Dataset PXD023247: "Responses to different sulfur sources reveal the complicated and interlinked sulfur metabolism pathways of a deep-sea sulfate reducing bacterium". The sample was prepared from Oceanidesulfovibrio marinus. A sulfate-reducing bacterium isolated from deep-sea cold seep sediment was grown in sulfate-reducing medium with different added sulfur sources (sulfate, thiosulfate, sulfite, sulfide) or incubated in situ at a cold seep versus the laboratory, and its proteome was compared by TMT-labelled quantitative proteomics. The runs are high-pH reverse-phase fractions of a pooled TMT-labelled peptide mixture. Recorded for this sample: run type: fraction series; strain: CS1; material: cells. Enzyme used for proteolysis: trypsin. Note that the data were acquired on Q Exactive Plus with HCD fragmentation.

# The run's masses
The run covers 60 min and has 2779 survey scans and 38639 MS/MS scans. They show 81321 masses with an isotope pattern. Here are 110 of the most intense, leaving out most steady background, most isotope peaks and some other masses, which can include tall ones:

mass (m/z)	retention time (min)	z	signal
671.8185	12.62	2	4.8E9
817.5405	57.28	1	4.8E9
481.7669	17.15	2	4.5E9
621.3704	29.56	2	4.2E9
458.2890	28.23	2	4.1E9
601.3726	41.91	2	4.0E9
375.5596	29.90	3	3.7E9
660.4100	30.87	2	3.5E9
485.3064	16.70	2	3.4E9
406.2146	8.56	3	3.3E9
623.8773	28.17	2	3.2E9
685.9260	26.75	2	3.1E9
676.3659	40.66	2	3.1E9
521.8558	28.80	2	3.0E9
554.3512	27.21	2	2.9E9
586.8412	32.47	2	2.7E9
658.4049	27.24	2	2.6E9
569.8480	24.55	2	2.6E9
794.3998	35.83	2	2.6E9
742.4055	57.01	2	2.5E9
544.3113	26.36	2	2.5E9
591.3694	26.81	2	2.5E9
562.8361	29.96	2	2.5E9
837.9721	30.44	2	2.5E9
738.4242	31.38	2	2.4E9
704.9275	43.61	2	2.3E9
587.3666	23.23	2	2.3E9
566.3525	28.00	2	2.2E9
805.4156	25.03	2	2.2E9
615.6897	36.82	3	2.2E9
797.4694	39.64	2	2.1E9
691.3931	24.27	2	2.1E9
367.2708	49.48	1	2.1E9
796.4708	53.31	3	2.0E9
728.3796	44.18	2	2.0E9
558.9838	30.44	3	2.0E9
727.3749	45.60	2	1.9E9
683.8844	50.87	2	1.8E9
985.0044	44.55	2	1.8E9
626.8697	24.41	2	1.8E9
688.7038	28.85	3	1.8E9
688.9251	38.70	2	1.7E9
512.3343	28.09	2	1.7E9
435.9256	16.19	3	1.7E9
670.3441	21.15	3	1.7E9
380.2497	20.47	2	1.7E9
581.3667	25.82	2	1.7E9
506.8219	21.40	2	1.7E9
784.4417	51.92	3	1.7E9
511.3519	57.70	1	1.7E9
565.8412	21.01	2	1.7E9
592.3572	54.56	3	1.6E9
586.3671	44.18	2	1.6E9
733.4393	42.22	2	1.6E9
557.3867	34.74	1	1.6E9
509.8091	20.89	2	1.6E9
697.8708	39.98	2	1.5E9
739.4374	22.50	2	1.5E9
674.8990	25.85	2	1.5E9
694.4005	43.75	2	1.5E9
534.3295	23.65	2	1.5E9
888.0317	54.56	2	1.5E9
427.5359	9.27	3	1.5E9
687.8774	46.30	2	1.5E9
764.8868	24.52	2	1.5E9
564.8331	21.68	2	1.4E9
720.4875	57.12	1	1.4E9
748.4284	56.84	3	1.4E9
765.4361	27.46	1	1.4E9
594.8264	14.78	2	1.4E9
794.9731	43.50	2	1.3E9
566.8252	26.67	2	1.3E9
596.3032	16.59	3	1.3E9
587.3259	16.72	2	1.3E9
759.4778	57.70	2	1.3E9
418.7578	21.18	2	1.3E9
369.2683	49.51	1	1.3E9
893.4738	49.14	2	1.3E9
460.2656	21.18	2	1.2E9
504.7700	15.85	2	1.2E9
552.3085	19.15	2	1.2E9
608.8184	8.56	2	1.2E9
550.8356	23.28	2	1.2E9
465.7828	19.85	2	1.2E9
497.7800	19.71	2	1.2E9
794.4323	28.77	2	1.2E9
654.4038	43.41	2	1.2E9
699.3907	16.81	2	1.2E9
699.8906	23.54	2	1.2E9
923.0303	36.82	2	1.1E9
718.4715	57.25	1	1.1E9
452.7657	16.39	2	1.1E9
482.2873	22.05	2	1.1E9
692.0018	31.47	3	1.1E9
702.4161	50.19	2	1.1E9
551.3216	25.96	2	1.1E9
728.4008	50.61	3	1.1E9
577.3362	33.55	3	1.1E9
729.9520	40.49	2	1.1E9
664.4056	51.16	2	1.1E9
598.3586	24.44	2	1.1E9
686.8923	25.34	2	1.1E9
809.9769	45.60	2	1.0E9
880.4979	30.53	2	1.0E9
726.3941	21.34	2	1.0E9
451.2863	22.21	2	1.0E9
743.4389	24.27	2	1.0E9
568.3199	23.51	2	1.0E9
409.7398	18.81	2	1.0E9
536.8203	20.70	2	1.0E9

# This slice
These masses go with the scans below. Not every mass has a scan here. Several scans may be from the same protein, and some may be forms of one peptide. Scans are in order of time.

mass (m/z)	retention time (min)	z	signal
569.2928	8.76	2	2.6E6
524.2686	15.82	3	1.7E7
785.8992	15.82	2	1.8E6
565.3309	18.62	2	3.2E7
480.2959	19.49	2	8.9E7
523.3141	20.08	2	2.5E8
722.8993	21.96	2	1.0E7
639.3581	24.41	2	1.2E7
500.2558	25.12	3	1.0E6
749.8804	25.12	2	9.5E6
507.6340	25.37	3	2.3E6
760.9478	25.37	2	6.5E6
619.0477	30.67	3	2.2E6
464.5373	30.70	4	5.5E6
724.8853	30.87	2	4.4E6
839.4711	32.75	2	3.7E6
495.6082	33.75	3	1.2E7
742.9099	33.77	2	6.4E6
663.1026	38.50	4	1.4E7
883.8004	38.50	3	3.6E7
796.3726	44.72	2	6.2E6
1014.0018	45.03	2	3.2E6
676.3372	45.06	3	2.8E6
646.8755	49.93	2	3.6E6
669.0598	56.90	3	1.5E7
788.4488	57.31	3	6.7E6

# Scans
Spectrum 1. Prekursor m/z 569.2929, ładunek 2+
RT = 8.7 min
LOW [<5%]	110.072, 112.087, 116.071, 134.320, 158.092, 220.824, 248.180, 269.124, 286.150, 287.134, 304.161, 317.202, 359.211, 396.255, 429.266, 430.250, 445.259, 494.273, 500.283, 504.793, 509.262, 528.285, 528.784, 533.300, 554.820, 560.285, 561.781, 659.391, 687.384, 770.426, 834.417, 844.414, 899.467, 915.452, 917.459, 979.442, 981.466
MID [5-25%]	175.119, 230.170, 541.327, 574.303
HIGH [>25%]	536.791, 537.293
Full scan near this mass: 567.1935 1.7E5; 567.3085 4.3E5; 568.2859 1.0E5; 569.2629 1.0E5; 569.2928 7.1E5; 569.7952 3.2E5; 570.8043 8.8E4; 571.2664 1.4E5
Call: [+229.1629]-SQEIM[+15.9949]ER [0.90]
Ions assigned: 112.09 [imm(R-NH3)], 158.09 [y1-NH3], 175.12 [y1], 230.17 [intact tag], 286.15 [y2-H2O], 287.13 [y2-NH3], 304.16 [y2], 317.20 [b1], 445.26 [b2], 500.28 [y4-CH4SO], 537.29 [prec-CH4SO^2], 560.29 [prec-H2O^2], 574.30 [b3], 659.39 [a4], 687.38 [b4], 770.43 [b5-CH4SO], 834.42 [b5], 899.47 [b6-CH4SO]

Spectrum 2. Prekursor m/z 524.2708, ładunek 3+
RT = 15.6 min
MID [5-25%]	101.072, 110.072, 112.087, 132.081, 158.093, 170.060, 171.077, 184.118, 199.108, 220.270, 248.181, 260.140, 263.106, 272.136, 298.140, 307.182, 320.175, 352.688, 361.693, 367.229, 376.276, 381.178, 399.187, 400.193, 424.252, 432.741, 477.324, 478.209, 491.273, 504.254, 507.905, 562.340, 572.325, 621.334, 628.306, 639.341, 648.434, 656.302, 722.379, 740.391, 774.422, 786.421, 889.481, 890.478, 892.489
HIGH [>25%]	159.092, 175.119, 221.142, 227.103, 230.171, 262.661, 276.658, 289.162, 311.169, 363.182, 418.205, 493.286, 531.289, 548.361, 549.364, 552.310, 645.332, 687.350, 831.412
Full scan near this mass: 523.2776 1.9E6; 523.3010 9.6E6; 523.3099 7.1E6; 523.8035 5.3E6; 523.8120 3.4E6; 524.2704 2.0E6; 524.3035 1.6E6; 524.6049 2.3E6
Call: [+229.1629]-HGQSTWNLENR [0.99]
Ions assigned: 101.07 [imm(Q)], 110.07 [imm(H)], 112.09 [imm(R-NH3)], 158.09 [y1-NH3], 159.09 [imm(W)], 175.12 [y1], 184.12 [b1^2], 230.17 [intact tag], 272.14 [y2-NH3], 276.66 [b3^2], 289.16 [y2], 311.17 [b4-H2O^2], 320.18 [b4^2], 361.69 [b5-H2O^2], 367.23 [b1], 400.19 [y3-H2O], 418.21 [y3], 424.25 [b2], 531.29 [y4], 552.31 [b3], 621.33 [b4-H2O], 628.31 [y5-NH3], 639.34 [b4], 645.33 [y5], 722.38 [b5-H2O], 740.39 [b5], 831.41 [y6]
Apparently also in the isolation window: [+229.1629]-INDDMGR, 2+, precursor 525.27. Ions: 363.18 [y3], 478.21 [y4], 572.33 [b3], 687.35 [b4]

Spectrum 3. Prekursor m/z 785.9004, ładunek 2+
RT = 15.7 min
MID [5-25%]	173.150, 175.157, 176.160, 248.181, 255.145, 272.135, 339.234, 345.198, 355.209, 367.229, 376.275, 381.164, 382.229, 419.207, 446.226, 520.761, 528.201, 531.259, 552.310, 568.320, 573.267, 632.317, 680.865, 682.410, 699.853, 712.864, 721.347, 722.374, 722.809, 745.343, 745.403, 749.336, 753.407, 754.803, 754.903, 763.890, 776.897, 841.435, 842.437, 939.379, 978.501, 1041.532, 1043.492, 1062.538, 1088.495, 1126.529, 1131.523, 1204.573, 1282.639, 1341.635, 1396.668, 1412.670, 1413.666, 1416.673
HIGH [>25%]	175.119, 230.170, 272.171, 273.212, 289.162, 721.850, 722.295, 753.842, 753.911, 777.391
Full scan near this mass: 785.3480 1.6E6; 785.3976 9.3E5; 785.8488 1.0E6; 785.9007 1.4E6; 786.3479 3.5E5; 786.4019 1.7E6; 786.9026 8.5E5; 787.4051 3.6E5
The same neutral mass as scan 2, at another charge and at about the same time. The peaks in common include scan 2's b1, b3, y1 and y2.
Call: [+229.1629]-HGQSTWNLENR [0.99]
Ions assigned: 175.12 [y1], 230.17 [intact tag], 272.14 [y2-NH3], 289.16 [y2], 339.23 [a1], 367.23 [b1], 520.76 [b7^2], 552.31 [b3], 722.37 [b5-H2O], 776.90 [prec-H2O^2], 777.39 [prec-NH3^2], 1204.57 [y10], 1282.64 [b9]

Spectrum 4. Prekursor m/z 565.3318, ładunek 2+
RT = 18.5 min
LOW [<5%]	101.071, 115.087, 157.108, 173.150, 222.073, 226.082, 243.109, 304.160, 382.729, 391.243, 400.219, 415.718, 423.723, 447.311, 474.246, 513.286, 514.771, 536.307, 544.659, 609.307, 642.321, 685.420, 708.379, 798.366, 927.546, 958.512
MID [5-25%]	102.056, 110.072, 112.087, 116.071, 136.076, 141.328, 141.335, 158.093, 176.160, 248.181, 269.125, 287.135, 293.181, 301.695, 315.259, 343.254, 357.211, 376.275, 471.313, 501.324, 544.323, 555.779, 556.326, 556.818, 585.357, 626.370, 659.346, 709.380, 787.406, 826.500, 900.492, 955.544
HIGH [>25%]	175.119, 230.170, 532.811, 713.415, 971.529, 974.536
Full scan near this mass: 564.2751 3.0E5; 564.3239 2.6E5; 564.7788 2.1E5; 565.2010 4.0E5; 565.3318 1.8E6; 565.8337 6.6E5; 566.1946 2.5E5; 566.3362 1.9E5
Call: [+229.1629]-LQNQLER [0.99]
Ions assigned: 101.07 [imm(Q)], 102.06 [imm(E)], 112.09 [imm(R-NH3)], 157.11 [y1-H2O], 158.09 [y1-NH3], 175.12 [y1], 230.17 [intact tag], 243.11 [int QN], 287.14 [y2-NH3], 304.16 [y2], 315.26 [a1], 343.25 [b1], 400.22 [y3-NH3], 471.31 [b2], 556.33 [prec-H2O^2], 556.82 [prec-NH3^2], 585.36 [b3], 642.32 [y5-NH3], 659.35 [y5], 685.42 [a4], 713.42 [b4], 787.41 [y6], 826.50 [b5], 927.55 [a6], 955.54 [b6]

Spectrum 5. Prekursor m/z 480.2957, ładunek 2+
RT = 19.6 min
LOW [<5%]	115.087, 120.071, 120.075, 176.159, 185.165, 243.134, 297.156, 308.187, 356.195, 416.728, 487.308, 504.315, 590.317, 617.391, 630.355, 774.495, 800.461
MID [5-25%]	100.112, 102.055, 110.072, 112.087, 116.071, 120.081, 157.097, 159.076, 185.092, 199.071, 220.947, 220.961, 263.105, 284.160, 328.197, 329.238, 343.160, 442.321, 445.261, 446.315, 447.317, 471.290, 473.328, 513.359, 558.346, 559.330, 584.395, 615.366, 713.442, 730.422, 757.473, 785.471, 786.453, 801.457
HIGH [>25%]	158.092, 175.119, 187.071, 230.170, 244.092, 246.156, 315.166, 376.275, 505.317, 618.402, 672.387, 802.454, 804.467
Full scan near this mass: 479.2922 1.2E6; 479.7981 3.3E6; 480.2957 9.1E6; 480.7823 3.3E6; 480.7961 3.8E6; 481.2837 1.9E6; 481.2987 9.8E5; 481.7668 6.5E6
Call: [+229.1629]-GASLGGIR [0.70]
Ions assigned: 112.09 [imm(R-NH3)], 158.09 [y1-NH3], 175.12 [y1], 230.17 [intact tag], 328.20 [y3-NH3], 445.26 [b3], 471.29 [prec-H2O^2], 558.35 [b4], 615.37 [b5], 672.39 [b6], 757.47 [a7], 785.47 [b7]
Apparently also in the isolation window: [+229.1629]-VLAAEAR, 2+, precursor 479.80. Ions: 246.16 [y2], 442.32 [b2], 513.36 [b3], 584.40 [b4], 630.36 [y6], 713.44 [b5]

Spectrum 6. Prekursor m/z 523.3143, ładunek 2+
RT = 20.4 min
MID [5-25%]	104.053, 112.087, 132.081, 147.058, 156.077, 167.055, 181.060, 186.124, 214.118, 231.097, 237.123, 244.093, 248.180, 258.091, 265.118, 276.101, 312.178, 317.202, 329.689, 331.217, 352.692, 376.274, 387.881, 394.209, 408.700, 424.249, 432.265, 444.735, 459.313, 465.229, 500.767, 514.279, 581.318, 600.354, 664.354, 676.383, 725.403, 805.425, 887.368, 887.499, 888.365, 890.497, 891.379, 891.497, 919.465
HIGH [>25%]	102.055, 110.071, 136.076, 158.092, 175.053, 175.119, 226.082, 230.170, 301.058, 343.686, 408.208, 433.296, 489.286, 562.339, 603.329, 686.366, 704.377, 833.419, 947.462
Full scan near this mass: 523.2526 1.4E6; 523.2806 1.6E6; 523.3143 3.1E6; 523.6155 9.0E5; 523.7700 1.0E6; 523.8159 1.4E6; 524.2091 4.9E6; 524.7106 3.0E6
Call: [+229.1629]-AAVELASR [0.30]
Ions assigned: 102.06 [imm(E)], 112.09 [imm(R-NH3)], 158.09 [y1-NH3], 175.12 [y1], 230.17 [intact tag], 600.35 [b4]

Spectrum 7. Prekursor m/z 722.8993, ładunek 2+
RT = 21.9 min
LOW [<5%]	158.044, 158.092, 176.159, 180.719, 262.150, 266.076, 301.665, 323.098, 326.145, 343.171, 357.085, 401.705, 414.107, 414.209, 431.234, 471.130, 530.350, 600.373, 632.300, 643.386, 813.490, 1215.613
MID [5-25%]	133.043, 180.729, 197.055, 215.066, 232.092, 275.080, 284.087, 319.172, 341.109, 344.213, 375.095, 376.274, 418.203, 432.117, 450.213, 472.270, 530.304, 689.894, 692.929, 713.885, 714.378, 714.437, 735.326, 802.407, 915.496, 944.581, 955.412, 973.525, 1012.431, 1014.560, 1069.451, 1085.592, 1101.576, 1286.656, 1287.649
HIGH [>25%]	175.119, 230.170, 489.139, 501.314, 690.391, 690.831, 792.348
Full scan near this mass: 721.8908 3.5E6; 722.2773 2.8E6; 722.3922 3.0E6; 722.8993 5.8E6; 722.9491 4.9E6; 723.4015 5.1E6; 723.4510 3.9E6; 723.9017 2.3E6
Call: [+229.1629]-NQC[+57.0215]GLIVAGQR [0.99]
Ions assigned: 133.04 [imm(C(cam))], 158.09 [y1-NH3], 175.12 [y1], 230.17 [intact tag], 343.17 [y3-NH3], 344.21 [b1], 414.21 [y4-NH3], 431.23 [y4], 472.27 [b2], 530.30 [y5], 632.30 [b3], 643.39 [y6], 713.89 [prec-H2O^2], 714.38 [prec-NH3^2], 802.41 [b5], 813.49 [y8], 915.50 [b6], 973.53 [y9], 1014.56 [b7], 1085.59 [b8], 1101.58 [y10]

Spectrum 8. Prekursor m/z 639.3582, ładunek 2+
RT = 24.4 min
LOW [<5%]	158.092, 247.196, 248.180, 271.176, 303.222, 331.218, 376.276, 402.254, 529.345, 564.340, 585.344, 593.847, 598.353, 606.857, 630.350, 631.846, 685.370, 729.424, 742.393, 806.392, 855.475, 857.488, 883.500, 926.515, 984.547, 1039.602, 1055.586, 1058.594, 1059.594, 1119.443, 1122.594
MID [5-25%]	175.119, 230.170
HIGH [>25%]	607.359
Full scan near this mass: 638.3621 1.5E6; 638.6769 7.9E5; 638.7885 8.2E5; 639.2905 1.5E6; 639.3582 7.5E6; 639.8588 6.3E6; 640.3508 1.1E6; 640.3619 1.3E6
Call: [+229.1629]-TAM[+15.9949]AEGLALR [0.99]
Ions assigned: 158.09 [y1-NH3], 175.12 [y1], 230.17 [intact tag], 271.18 [y2-NH3], 303.22 [a1], 331.22 [b1], 402.25 [b2], 529.35 [y5], 607.36 [prec-CH4SO^2], 630.35 [prec-H2O^2], 685.37 [b5-CH4SO], 729.42 [y7], 742.39 [b6-CH4SO], 806.39 [b6], 855.48 [b7-CH4SO], 883.50 [y9-CH4SO], 926.52 [b8-CH4SO], 1039.60 [b9-CH4SO]

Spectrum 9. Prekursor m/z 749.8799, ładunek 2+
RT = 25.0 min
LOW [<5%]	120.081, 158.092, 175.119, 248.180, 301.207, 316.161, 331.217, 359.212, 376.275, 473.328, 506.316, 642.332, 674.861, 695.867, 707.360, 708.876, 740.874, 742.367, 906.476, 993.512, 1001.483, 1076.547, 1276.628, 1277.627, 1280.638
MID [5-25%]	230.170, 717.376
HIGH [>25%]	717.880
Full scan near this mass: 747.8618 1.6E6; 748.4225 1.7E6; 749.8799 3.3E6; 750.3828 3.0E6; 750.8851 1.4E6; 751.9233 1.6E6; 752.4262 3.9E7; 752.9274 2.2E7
Call: [+229.1629]-EM[+15.9949]SAANLGFGTR [0.90]
Ions assigned: 120.08 [imm(F)], 158.09 [y1-NH3], 175.12 [y1], 230.17 [intact tag], 316.16 [y3-NH3], 331.22 [a1], 359.21 [b1], 717.88 [prec-CH4SO^2], 740.87 [prec-H2O^2], 906.48 [y9], 993.51 [y10], 1001.48 [b8-H2O], 1076.55 [y11-CH4SO]

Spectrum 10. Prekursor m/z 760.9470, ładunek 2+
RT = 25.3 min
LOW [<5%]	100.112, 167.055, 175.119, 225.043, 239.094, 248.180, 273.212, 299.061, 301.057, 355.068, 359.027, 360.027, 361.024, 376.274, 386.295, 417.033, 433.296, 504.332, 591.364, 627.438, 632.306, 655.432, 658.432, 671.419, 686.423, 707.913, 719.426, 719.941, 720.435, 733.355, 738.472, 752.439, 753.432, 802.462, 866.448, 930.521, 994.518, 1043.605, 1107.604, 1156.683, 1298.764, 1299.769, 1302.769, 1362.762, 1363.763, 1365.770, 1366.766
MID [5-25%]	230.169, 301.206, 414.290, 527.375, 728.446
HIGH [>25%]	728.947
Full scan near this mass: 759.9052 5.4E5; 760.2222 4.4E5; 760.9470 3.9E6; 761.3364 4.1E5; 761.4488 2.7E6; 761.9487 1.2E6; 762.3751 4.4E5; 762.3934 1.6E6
Call: [+229.1629]-AILQM[+15.9949]QSAGK[+229.1629] [0.99]
Ions assigned: 230.17 [intact tag], 273.21 [a1], 301.21 [b1], 376.27 [y1], 386.30 [a2], 414.29 [b2], 433.30 [y2], 504.33 [y3], 527.38 [b3], 591.36 [y4], 627.44 [a4], 655.43 [b4], 719.43 [y5], 728.95 [prec-CH4SO^2], 738.47 [b5-CH4SO], 752.44 [prec-NH3^2], 802.46 [b5], 930.52 [b6], 994.52 [y7], 1043.61 [y8-CH4SO], 1107.60 [y8], 1156.68 [y9-CH4SO]

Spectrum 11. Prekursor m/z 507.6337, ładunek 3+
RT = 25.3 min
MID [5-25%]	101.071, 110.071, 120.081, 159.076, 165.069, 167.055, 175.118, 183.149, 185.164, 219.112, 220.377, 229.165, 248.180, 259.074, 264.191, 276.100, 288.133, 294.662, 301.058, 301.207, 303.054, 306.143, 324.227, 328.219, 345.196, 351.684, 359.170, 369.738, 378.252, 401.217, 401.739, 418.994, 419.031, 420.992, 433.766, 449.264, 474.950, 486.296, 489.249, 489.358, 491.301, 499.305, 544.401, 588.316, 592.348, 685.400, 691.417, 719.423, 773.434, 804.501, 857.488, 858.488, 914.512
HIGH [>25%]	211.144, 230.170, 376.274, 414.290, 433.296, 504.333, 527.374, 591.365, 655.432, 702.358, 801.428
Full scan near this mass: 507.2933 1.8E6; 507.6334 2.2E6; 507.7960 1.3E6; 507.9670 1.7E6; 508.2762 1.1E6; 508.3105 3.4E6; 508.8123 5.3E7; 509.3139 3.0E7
Same neutral mass as scan 10, in a different charge state and at about the same time. Shared peaks include scan 10's b2, b3, b4, y1, y2, y3, y4 and y5.
Call: [+229.1629]-AILQM[+15.9949]QSAGK[+229.1629] [0.99]
Ions assigned: 101.07 [imm(Q)], 230.17 [intact tag], 301.21 [b1], 376.27 [y1], 414.29 [b2], 433.30 [y2], 489.25 [y7-NH3^2], 504.33 [y3], 527.37 [b3], 591.37 [y4], 655.43 [b4], 719.42 [y5]

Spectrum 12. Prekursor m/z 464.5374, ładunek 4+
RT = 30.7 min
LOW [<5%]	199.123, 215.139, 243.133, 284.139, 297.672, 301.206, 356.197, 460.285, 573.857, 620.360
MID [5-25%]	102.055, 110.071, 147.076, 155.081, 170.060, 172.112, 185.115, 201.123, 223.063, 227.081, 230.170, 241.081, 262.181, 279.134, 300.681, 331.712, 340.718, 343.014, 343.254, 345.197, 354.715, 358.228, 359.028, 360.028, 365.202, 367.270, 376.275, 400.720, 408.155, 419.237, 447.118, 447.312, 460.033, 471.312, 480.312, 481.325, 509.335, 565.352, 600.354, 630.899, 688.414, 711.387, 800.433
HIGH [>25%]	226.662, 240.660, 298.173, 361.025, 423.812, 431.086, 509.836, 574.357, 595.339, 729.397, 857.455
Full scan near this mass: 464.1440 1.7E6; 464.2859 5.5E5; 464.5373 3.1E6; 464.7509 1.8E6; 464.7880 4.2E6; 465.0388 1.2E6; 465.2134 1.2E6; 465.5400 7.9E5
Call: [+229.1629]-LHDLEGDLK[+229.1629]K[+229.1629] [0.99]
Ions assigned: 102.06 [imm(E)], 110.07 [imm(H)], 215.14 [int LE-CO], 230.17 [intact tag], 240.66 [b2^2], 243.13 [int LE], 298.17 [b3^2], 343.25 [b1], 354.72 [b4^2], 367.27 [y2^2], 376.28 [y1], 419.24 [b5^2], 423.81 [y3^2], 460.03 [prec-H2O^4], 460.29 [prec-H2O^4 M+1], 480.31 [b2], 481.33 [y4^2], 509.84 [y5^2], 565.35 [y6-H2O^2], 574.36 [y6^2], 595.34 [b3], 630.90 [y7^2], 688.41 [y8^2]

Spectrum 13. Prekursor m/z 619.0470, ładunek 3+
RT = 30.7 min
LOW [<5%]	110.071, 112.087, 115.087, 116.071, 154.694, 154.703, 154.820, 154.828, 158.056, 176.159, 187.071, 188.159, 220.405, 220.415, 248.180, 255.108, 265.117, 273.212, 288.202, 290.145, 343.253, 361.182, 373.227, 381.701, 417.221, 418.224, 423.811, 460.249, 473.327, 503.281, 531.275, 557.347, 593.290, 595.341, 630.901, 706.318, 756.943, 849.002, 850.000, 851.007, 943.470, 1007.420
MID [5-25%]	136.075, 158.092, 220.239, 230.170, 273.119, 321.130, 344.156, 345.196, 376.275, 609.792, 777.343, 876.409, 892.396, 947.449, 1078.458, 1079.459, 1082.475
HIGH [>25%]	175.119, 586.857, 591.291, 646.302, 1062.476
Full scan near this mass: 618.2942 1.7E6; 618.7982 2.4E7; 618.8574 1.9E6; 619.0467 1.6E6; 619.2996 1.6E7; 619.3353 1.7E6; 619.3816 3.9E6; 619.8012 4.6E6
The same neutral mass as scan 12, at another charge and at about the same time. Recurring here: scan 12's b1, b3, y1, y3^2 and y7^2.
Call: [+229.1629]-LHDLEGDLK[+229.1629]K[+229.1629] [0.90]
Ions assigned: 110.07 [imm(H)], 230.17 [intact tag], 343.25 [b1], 376.28 [y1], 423.81 [y3^2], 595.34 [b3], 630.90 [y7^2], 756.94 [y9^2]
Apparently also in the isolation window: [+229.1629]-DWDMVADR, 2+, precursor 618.80. Ions: 175.12 [y1], 290.15 [y2], 361.18 [y3], 460.25 [y4], 531.28 [b2], 591.29 [y5], 646.30 [b3], 706.32 [y6], 777.34 [b4], 876.41 [b5], 892.40 [y7], 947.45 [b6], 1062.48 [b7]

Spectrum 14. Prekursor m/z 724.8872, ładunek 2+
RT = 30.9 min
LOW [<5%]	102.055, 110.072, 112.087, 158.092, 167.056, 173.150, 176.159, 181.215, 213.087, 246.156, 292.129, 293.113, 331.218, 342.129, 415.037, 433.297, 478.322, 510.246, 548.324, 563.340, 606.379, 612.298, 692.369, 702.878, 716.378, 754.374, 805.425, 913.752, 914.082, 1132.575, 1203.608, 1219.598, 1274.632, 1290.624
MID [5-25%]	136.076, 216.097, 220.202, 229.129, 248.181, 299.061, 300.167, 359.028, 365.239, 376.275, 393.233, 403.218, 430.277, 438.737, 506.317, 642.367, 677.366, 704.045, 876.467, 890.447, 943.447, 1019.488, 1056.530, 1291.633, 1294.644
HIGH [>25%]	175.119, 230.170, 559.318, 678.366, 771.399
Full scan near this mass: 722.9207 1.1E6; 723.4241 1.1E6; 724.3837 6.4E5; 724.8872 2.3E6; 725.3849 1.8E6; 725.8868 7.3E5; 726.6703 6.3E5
Call: [+229.1629]-YLGDPDEIAAR [0.99]
Ions assigned: 102.06 [imm(E)], 112.09 [imm(R-NH3)], 136.08 [imm(Y)], 158.09 [y1-NH3], 175.12 [y1], 213.09 [int DP], 229.13 [y2-NH3], 230.17 [intact tag], 246.16 [y2], 300.17 [y3-NH3], 342.13 [int PDE], 365.24 [a1], 393.23 [b1], 430.28 [y4], 478.32 [a2], 506.32 [b2], 559.32 [y5], 563.34 [b3], 678.37 [b4], 754.37 [y7-NH3], 771.40 [y7], 890.45 [b6], 943.45 [y9], 1019.49 [b7], 1056.53 [y10], 1132.58 [b8], 1203.61 [b9]

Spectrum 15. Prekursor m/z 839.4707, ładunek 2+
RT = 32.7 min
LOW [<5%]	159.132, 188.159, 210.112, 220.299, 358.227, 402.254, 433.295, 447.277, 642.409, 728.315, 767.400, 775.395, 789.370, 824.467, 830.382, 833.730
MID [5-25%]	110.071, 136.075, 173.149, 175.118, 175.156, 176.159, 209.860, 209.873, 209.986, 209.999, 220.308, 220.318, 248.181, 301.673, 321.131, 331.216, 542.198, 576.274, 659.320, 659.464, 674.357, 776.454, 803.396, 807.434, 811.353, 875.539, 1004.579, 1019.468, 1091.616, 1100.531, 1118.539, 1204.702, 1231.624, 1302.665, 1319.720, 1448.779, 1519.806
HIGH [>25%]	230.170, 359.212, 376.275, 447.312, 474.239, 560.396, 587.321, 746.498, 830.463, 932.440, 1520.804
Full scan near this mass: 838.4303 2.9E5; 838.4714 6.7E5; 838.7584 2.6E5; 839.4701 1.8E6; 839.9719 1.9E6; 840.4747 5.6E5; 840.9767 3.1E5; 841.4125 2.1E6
Call: [+229.1629]-EDLSEESVIAK[+229.1629] [0.99]
Ions assigned: 230.17 [intact tag], 331.22 [a1], 359.21 [b1], 376.28 [y1], 447.31 [y2], 474.24 [b2], 560.40 [y3], 587.32 [b3], 659.46 [y4], 674.36 [b4], 746.50 [y5], 803.40 [b5], 830.46 [prec-H2O^2], 875.54 [y6], 932.44 [b6], 1004.58 [y7], 1019.47 [b7], 1091.62 [y8], 1100.53 [b8-H2O], 1118.54 [b8], 1204.70 [y9], 1231.62 [b9], 1302.67 [b10], 1319.72 [y10]

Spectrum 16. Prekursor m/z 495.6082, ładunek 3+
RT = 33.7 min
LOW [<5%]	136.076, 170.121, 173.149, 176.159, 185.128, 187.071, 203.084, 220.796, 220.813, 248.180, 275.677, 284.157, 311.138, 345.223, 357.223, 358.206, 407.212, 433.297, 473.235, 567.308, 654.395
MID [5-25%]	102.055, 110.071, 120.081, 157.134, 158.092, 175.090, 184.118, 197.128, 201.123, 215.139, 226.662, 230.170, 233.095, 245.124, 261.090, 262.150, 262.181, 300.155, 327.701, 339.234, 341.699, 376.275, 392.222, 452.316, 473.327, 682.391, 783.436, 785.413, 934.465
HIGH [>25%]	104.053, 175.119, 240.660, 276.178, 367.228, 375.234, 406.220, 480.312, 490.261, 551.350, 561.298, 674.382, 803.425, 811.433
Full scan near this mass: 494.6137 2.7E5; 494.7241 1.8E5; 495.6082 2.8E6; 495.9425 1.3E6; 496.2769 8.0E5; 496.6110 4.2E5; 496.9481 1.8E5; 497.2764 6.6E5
Call: [+229.1629]-HLAMEIADISR [0.99]
Ions assigned: 102.06 [imm(E)], 104.05 [imm(M)], 110.07 [imm(H)], 157.13 [int LA-CO], 158.09 [y1-NH3], 175.09 [int AM-CO], 175.12 [y1], 184.12 [b1^2], 185.13 [int LA], 187.07 [int AD], 201.12 [int IS], 203.08 [int AM], 230.17 [intact tag], 233.10 [int ME-CO], 240.66 [b2^2], 245.12 [y2-NH3], 261.09 [int ME], 262.15 [y2], 276.18 [b3^2], 300.16 [int IAD], 339.23 [a1], 341.70 [b4^2], 357.22 [y3-H2O], 358.21 [y3-NH3], 367.23 [b1], 375.23 [y3], 406.22 [b5^2], 452.32 [a2], 473.24 [y4-NH3], 480.31 [b2], 490.26 [y4], 551.35 [b3], 561.30 [y5], 654.40 [a4], 674.38 [y6], 682.39 [b4], 783.44 [a5], 785.41 [y7-H2O], 803.43 [y7], 811.43 [b5], 934.47 [y8]

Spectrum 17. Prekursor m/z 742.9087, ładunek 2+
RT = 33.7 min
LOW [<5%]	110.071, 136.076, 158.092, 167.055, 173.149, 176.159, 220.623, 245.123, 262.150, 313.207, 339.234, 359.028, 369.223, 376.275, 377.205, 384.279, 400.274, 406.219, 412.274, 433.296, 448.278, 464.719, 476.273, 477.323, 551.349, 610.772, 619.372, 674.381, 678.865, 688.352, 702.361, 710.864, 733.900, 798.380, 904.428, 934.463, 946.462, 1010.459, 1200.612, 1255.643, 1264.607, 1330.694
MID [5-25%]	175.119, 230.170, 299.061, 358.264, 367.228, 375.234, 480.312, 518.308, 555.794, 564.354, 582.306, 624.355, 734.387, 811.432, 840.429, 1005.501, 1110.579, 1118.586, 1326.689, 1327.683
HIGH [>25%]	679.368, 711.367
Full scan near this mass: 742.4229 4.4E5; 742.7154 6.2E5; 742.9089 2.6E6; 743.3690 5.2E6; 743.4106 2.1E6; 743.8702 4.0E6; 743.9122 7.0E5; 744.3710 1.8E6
The same neutral mass as scan 16, in a different charge state and at about the same time. Recurring here: scan 16's b3, b5, b5^2, y1, y2, y3, y6 and y8.
Call: [+229.1629]-HLAMEIADISR [0.99]
Ions assigned: 110.07 [imm(H)], 158.09 [y1-NH3], 175.12 [y1], 230.17 [intact tag], 245.12 [y2-NH3], 262.15 [y2], 339.23 [a1], 367.23 [b1], 375.23 [y3], 406.22 [b5^2], 480.31 [b2], 551.35 [b3], 555.79 [b8^2], 674.38 [y6], 733.90 [prec-H2O^2], 734.39 [prec-NH3^2], 811.43 [b5], 934.46 [y8], 1005.50 [y9], 1110.58 [b8], 1118.59 [y10]

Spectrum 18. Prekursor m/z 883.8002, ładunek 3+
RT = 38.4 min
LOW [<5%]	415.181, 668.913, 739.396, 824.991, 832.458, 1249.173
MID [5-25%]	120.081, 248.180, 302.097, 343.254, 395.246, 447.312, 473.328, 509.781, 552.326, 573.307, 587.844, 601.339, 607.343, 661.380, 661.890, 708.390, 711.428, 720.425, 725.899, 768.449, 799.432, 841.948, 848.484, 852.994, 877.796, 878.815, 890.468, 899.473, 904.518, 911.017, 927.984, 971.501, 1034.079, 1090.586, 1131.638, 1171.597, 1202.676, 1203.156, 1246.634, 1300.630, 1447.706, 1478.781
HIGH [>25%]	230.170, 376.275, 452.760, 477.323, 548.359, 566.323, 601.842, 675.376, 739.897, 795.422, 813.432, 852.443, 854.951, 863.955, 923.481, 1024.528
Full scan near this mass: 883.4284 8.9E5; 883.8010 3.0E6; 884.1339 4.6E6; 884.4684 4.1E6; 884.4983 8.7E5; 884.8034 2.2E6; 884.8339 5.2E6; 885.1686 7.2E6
Call: [+229.1629]-SK[+229.1629]DDNLAFEFTAGSC[+57.0215]ATK[+229.1629] [0.99]
Ions assigned: 120.08 [imm(F)], 230.17 [intact tag], 376.28 [y1], 395.25 [b3^2], 452.76 [b4^2], 477.32 [y2], 509.78 [b5^2], 548.36 [y3], 566.32 [b6^2], 601.84 [b7^2], 675.38 [b8^2], 708.39 [y4], 739.90 [b9^2], 795.42 [y5], 813.43 [b10^2], 852.44 [y6], 854.95 [b11-H2O^2], 863.96 [b11^2], 877.80 [prec-H2O^3], 890.47 [b12-H2O^2], 899.47 [b12^2], 904.52 [b4], 923.48 [y7], 927.98 [b13^2], 971.50 [b14^2], 1024.53 [y8], 1131.64 [b6], 1171.60 [y9], 1202.68 [b7], 1300.63 [y10], 1447.71 [y11], 1478.78 [b9]

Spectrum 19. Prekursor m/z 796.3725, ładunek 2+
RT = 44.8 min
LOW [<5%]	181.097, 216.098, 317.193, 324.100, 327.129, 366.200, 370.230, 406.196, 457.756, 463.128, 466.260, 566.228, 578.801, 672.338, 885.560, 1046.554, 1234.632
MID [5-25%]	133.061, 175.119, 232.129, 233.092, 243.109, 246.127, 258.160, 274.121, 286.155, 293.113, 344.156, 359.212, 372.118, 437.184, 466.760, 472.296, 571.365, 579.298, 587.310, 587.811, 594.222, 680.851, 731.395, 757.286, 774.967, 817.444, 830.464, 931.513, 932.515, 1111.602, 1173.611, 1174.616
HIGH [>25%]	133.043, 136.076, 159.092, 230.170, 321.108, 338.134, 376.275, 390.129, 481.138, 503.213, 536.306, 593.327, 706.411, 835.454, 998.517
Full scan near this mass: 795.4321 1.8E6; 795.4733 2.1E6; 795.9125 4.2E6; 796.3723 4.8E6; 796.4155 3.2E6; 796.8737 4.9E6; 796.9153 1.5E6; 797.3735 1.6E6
Call: unassigned

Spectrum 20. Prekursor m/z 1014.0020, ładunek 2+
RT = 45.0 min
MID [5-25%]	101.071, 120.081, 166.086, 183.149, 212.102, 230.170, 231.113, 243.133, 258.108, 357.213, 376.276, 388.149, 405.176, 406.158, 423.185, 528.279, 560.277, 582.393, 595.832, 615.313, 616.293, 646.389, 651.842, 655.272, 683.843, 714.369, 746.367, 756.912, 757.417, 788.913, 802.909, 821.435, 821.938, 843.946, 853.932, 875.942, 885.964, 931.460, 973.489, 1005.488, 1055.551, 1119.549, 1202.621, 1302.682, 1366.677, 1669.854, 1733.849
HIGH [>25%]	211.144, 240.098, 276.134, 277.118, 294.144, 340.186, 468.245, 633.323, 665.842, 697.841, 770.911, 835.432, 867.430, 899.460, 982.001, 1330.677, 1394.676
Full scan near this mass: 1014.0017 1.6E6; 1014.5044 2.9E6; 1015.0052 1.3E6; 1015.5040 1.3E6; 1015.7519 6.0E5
Call: [+229.1629]-M[+15.9949]LRPTC[+57.0215]DFQPLEQF [0.99]
Ions assigned: 101.07 [imm(Q)], 120.08 [imm(F)], 166.09 [y1], 230.17 [intact tag], 276.13 [y2-H2O], 277.12 [y2-NH3], 294.14 [y2], 340.19 [int PLE], 405.18 [y3-H2O], 406.16 [y3-NH3], 423.19 [y3], 468.25 [int QPLE], 560.28 [b7^2], 582.39 [b3-CH4SO], 615.31 [y5-H2O], 616.29 [y5-NH3], 633.32 [y5], 646.39 [b3], 697.84 [b9^2], 746.37 [b10^2], 802.91 [b11^2], 867.43 [b12^2], 931.46 [b13^2], 982.00 [prec-CH4SO^2], 1005.49 [prec-NH3^2], 1055.55 [b7-CH4SO], 1119.55 [b7], 1202.62 [b8-CH4SO], 1330.68 [b9-CH4SO], 1366.68 [a9], 1394.68 [b9], 1669.85 [b12-CH4SO], 1733.85 [b12]

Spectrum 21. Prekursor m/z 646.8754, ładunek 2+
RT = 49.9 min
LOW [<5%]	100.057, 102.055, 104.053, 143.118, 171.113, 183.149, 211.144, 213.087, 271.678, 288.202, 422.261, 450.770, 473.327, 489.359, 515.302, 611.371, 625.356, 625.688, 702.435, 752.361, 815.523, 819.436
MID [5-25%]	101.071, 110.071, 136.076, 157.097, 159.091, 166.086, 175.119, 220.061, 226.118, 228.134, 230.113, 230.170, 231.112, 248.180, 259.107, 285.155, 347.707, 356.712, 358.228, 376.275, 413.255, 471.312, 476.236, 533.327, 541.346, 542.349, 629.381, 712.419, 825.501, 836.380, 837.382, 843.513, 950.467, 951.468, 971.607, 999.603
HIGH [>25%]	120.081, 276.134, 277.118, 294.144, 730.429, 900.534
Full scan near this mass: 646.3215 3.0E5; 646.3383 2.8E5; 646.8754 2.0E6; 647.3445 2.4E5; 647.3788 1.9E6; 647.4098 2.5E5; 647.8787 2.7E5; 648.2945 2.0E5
Call: [+229.1629]-QLASTLGVQF [0.99]
Ions assigned: 101.07 [imm(Q)], 120.08 [imm(F)], 143.12 [int LG-CO], 157.10 [int GV], 166.09 [y1], 171.11 [int LG], 228.13 [int VQ], 230.17 [intact tag], 276.13 [y2-H2O], 277.12 [y2-NH3], 285.16 [int GVQ], 294.14 [y2], 358.23 [b1], 471.31 [b2], 542.35 [b3], 611.37 [b4-H2O], 629.38 [b4], 702.44 [a5], 712.42 [b5-H2O], 730.43 [b5], 815.52 [a6], 825.50 [b6-H2O], 843.51 [b6], 900.53 [b7], 971.61 [a8], 999.60 [b8]

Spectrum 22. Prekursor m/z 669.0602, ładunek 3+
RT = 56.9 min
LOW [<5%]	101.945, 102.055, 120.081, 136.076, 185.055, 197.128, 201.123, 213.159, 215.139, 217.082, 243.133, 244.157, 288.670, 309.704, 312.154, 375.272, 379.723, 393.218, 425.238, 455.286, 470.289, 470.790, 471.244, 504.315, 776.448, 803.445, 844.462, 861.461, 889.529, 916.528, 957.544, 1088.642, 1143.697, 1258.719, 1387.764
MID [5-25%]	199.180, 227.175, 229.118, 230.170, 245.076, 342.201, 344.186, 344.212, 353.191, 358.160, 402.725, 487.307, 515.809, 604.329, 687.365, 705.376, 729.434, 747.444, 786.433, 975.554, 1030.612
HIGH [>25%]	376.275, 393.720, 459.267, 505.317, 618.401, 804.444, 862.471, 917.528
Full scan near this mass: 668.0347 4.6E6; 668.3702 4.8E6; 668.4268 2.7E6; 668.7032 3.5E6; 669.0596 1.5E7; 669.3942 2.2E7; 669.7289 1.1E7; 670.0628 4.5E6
Call: [+229.1629]-NPYTVLLLDEIEK[+229.1629] [0.99]
Ions assigned: 102.06 [imm(E)], 136.08 [imm(Y)], 199.18 [int LL-CO], 201.12 [int TV], 213.16 [int VL], 215.14 [int EI-CO], 217.08 [int DE-CO], 227.18 [int LL], 229.12 [int LD], 230.17 [intact tag], 243.13 [int EI], 244.16 [y2-H2O^2], 245.08 [int DE], 309.70 [y3^2], 342.20 [int LLD], 344.21 [b1], 358.16 [int LDE], 376.28 [y1], 455.29 [int LLLD], 471.24 [int LLDE], 487.31 [y2-H2O], 505.32 [y2], 604.33 [b3], 618.40 [y3], 687.37 [b4-H2O], 705.38 [b4], 729.43 [y4-H2O], 747.44 [y4], 776.45 [a5], 786.43 [b5-H2O], 804.44 [b5], 844.46 [y5-H2O], 862.47 [y5], 889.53 [a6], 917.53 [b6], 957.54 [y6-H2O], 975.55 [y6], 1030.61 [b7], 1088.64 [y7], 1143.70 [b8], 1258.72 [b9], 1387.76 [b10]

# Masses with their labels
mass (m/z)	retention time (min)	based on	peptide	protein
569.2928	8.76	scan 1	[+229.1629]-SQEIM[+15.9949]ER	clpA
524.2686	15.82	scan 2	[+229.1629]-HGQSTWNLENR	gpmA
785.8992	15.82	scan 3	[+229.1629]-HGQSTWNLENR	gpmA
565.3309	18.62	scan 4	[+229.1629]-LQNQLER	clpA
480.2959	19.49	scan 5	[+229.1629]-GASLGGIR (uncertain)	Sigma-54-dependent Fis family transcriptional regulator (A0A6P1ZC68), if the peptide is right
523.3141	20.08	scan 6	[+229.1629]-AAVELASR (only a guess)	clpA, if the peptide is right
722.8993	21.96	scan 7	[+229.1629]-NQC[+57.0215]GLIVAGQR	Methyltransferase (A0ABX6NI92)
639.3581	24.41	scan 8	[+229.1629]-TAM[+15.9949]AEGLALR	clpA
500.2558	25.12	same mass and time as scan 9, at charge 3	[+229.1629]-EM[+15.9949]SAANLGFGTR	clpA
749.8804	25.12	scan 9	[+229.1629]-EM[+15.9949]SAANLGFGTR	clpA
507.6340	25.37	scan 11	[+229.1629]-AILQM[+15.9949]QSAGK[+229.1629]	clpA
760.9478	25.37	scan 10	[+229.1629]-AILQM[+15.9949]QSAGK[+229.1629]	clpA
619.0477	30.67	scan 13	[+229.1629]-LHDLEGDLK[+229.1629]K[+229.1629]	clpA
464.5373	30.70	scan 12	[+229.1629]-LHDLEGDLK[+229.1629]K[+229.1629]	clpA
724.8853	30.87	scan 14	[+229.1629]-YLGDPDEIAAR	gpmA
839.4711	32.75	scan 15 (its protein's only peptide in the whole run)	[+229.1629]-EDLSEESVIAK[+229.1629]	glnD (rests on one peptide)
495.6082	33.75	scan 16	[+229.1629]-HLAMEIADISR	Sigma-54-dependent Fis family transcriptional regulator (A0A6P1ZC68)
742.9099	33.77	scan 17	[+229.1629]-HLAMEIADISR	Sigma-54-dependent Fis family transcriptional regulator (A0A6P1ZC68)
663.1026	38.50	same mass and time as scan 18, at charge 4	[+229.1629]-SK[+229.1629]DDNLAFEFTAGSC[+57.0215]ATK[+229.1629]	clpA
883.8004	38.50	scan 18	[+229.1629]-SK[+229.1629]DDNLAFEFTAGSC[+57.0215]ATK[+229.1629]	clpA
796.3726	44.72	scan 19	not assigned	-
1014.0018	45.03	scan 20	[+229.1629]-M[+15.9949]LRPTC[+57.0215]DFQPLEQF	Methyltransferase (A0ABX6NI92)
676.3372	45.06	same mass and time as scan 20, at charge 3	[+229.1629]-M[+15.9949]LRPTC[+57.0215]DFQPLEQF	Methyltransferase (A0ABX6NI92)
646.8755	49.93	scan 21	[+229.1629]-QLASTLGVQF	clpA
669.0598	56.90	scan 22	[+229.1629]-NPYTVLLLDEIEK[+229.1629]	clpA
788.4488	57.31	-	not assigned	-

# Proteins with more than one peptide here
- Scans 1, 4, 8, 9, 10, 11, 12, 13, 18, 21 and 22: 9 peptides of ATP-dependent Clp protease ATP-binding subunit ClpA (clpA, A0A6P1ZJ79). These scans cover residues 54-60, 89-98, 222-231, 448-457, 506-515, 555-567, 610-621, 656-662 and 744-761 of its 778 residues. Scan 6 may belong here too.
- Scans 2, 3 and 14: 2 peptides of 2,3-bisphosphoglycerate-dependent phosphoglycerate mutase (gpmA, A0A6P1Z9N9). These scans cover residues 9-19 and 227-237 of its 247 residues.
- Scans 7 and 20: 2 peptides of Methyltransferase (E8L03_11155, A0ABX6NI92). These scans cover residues 1-14 and 324-334 of its 335 residues.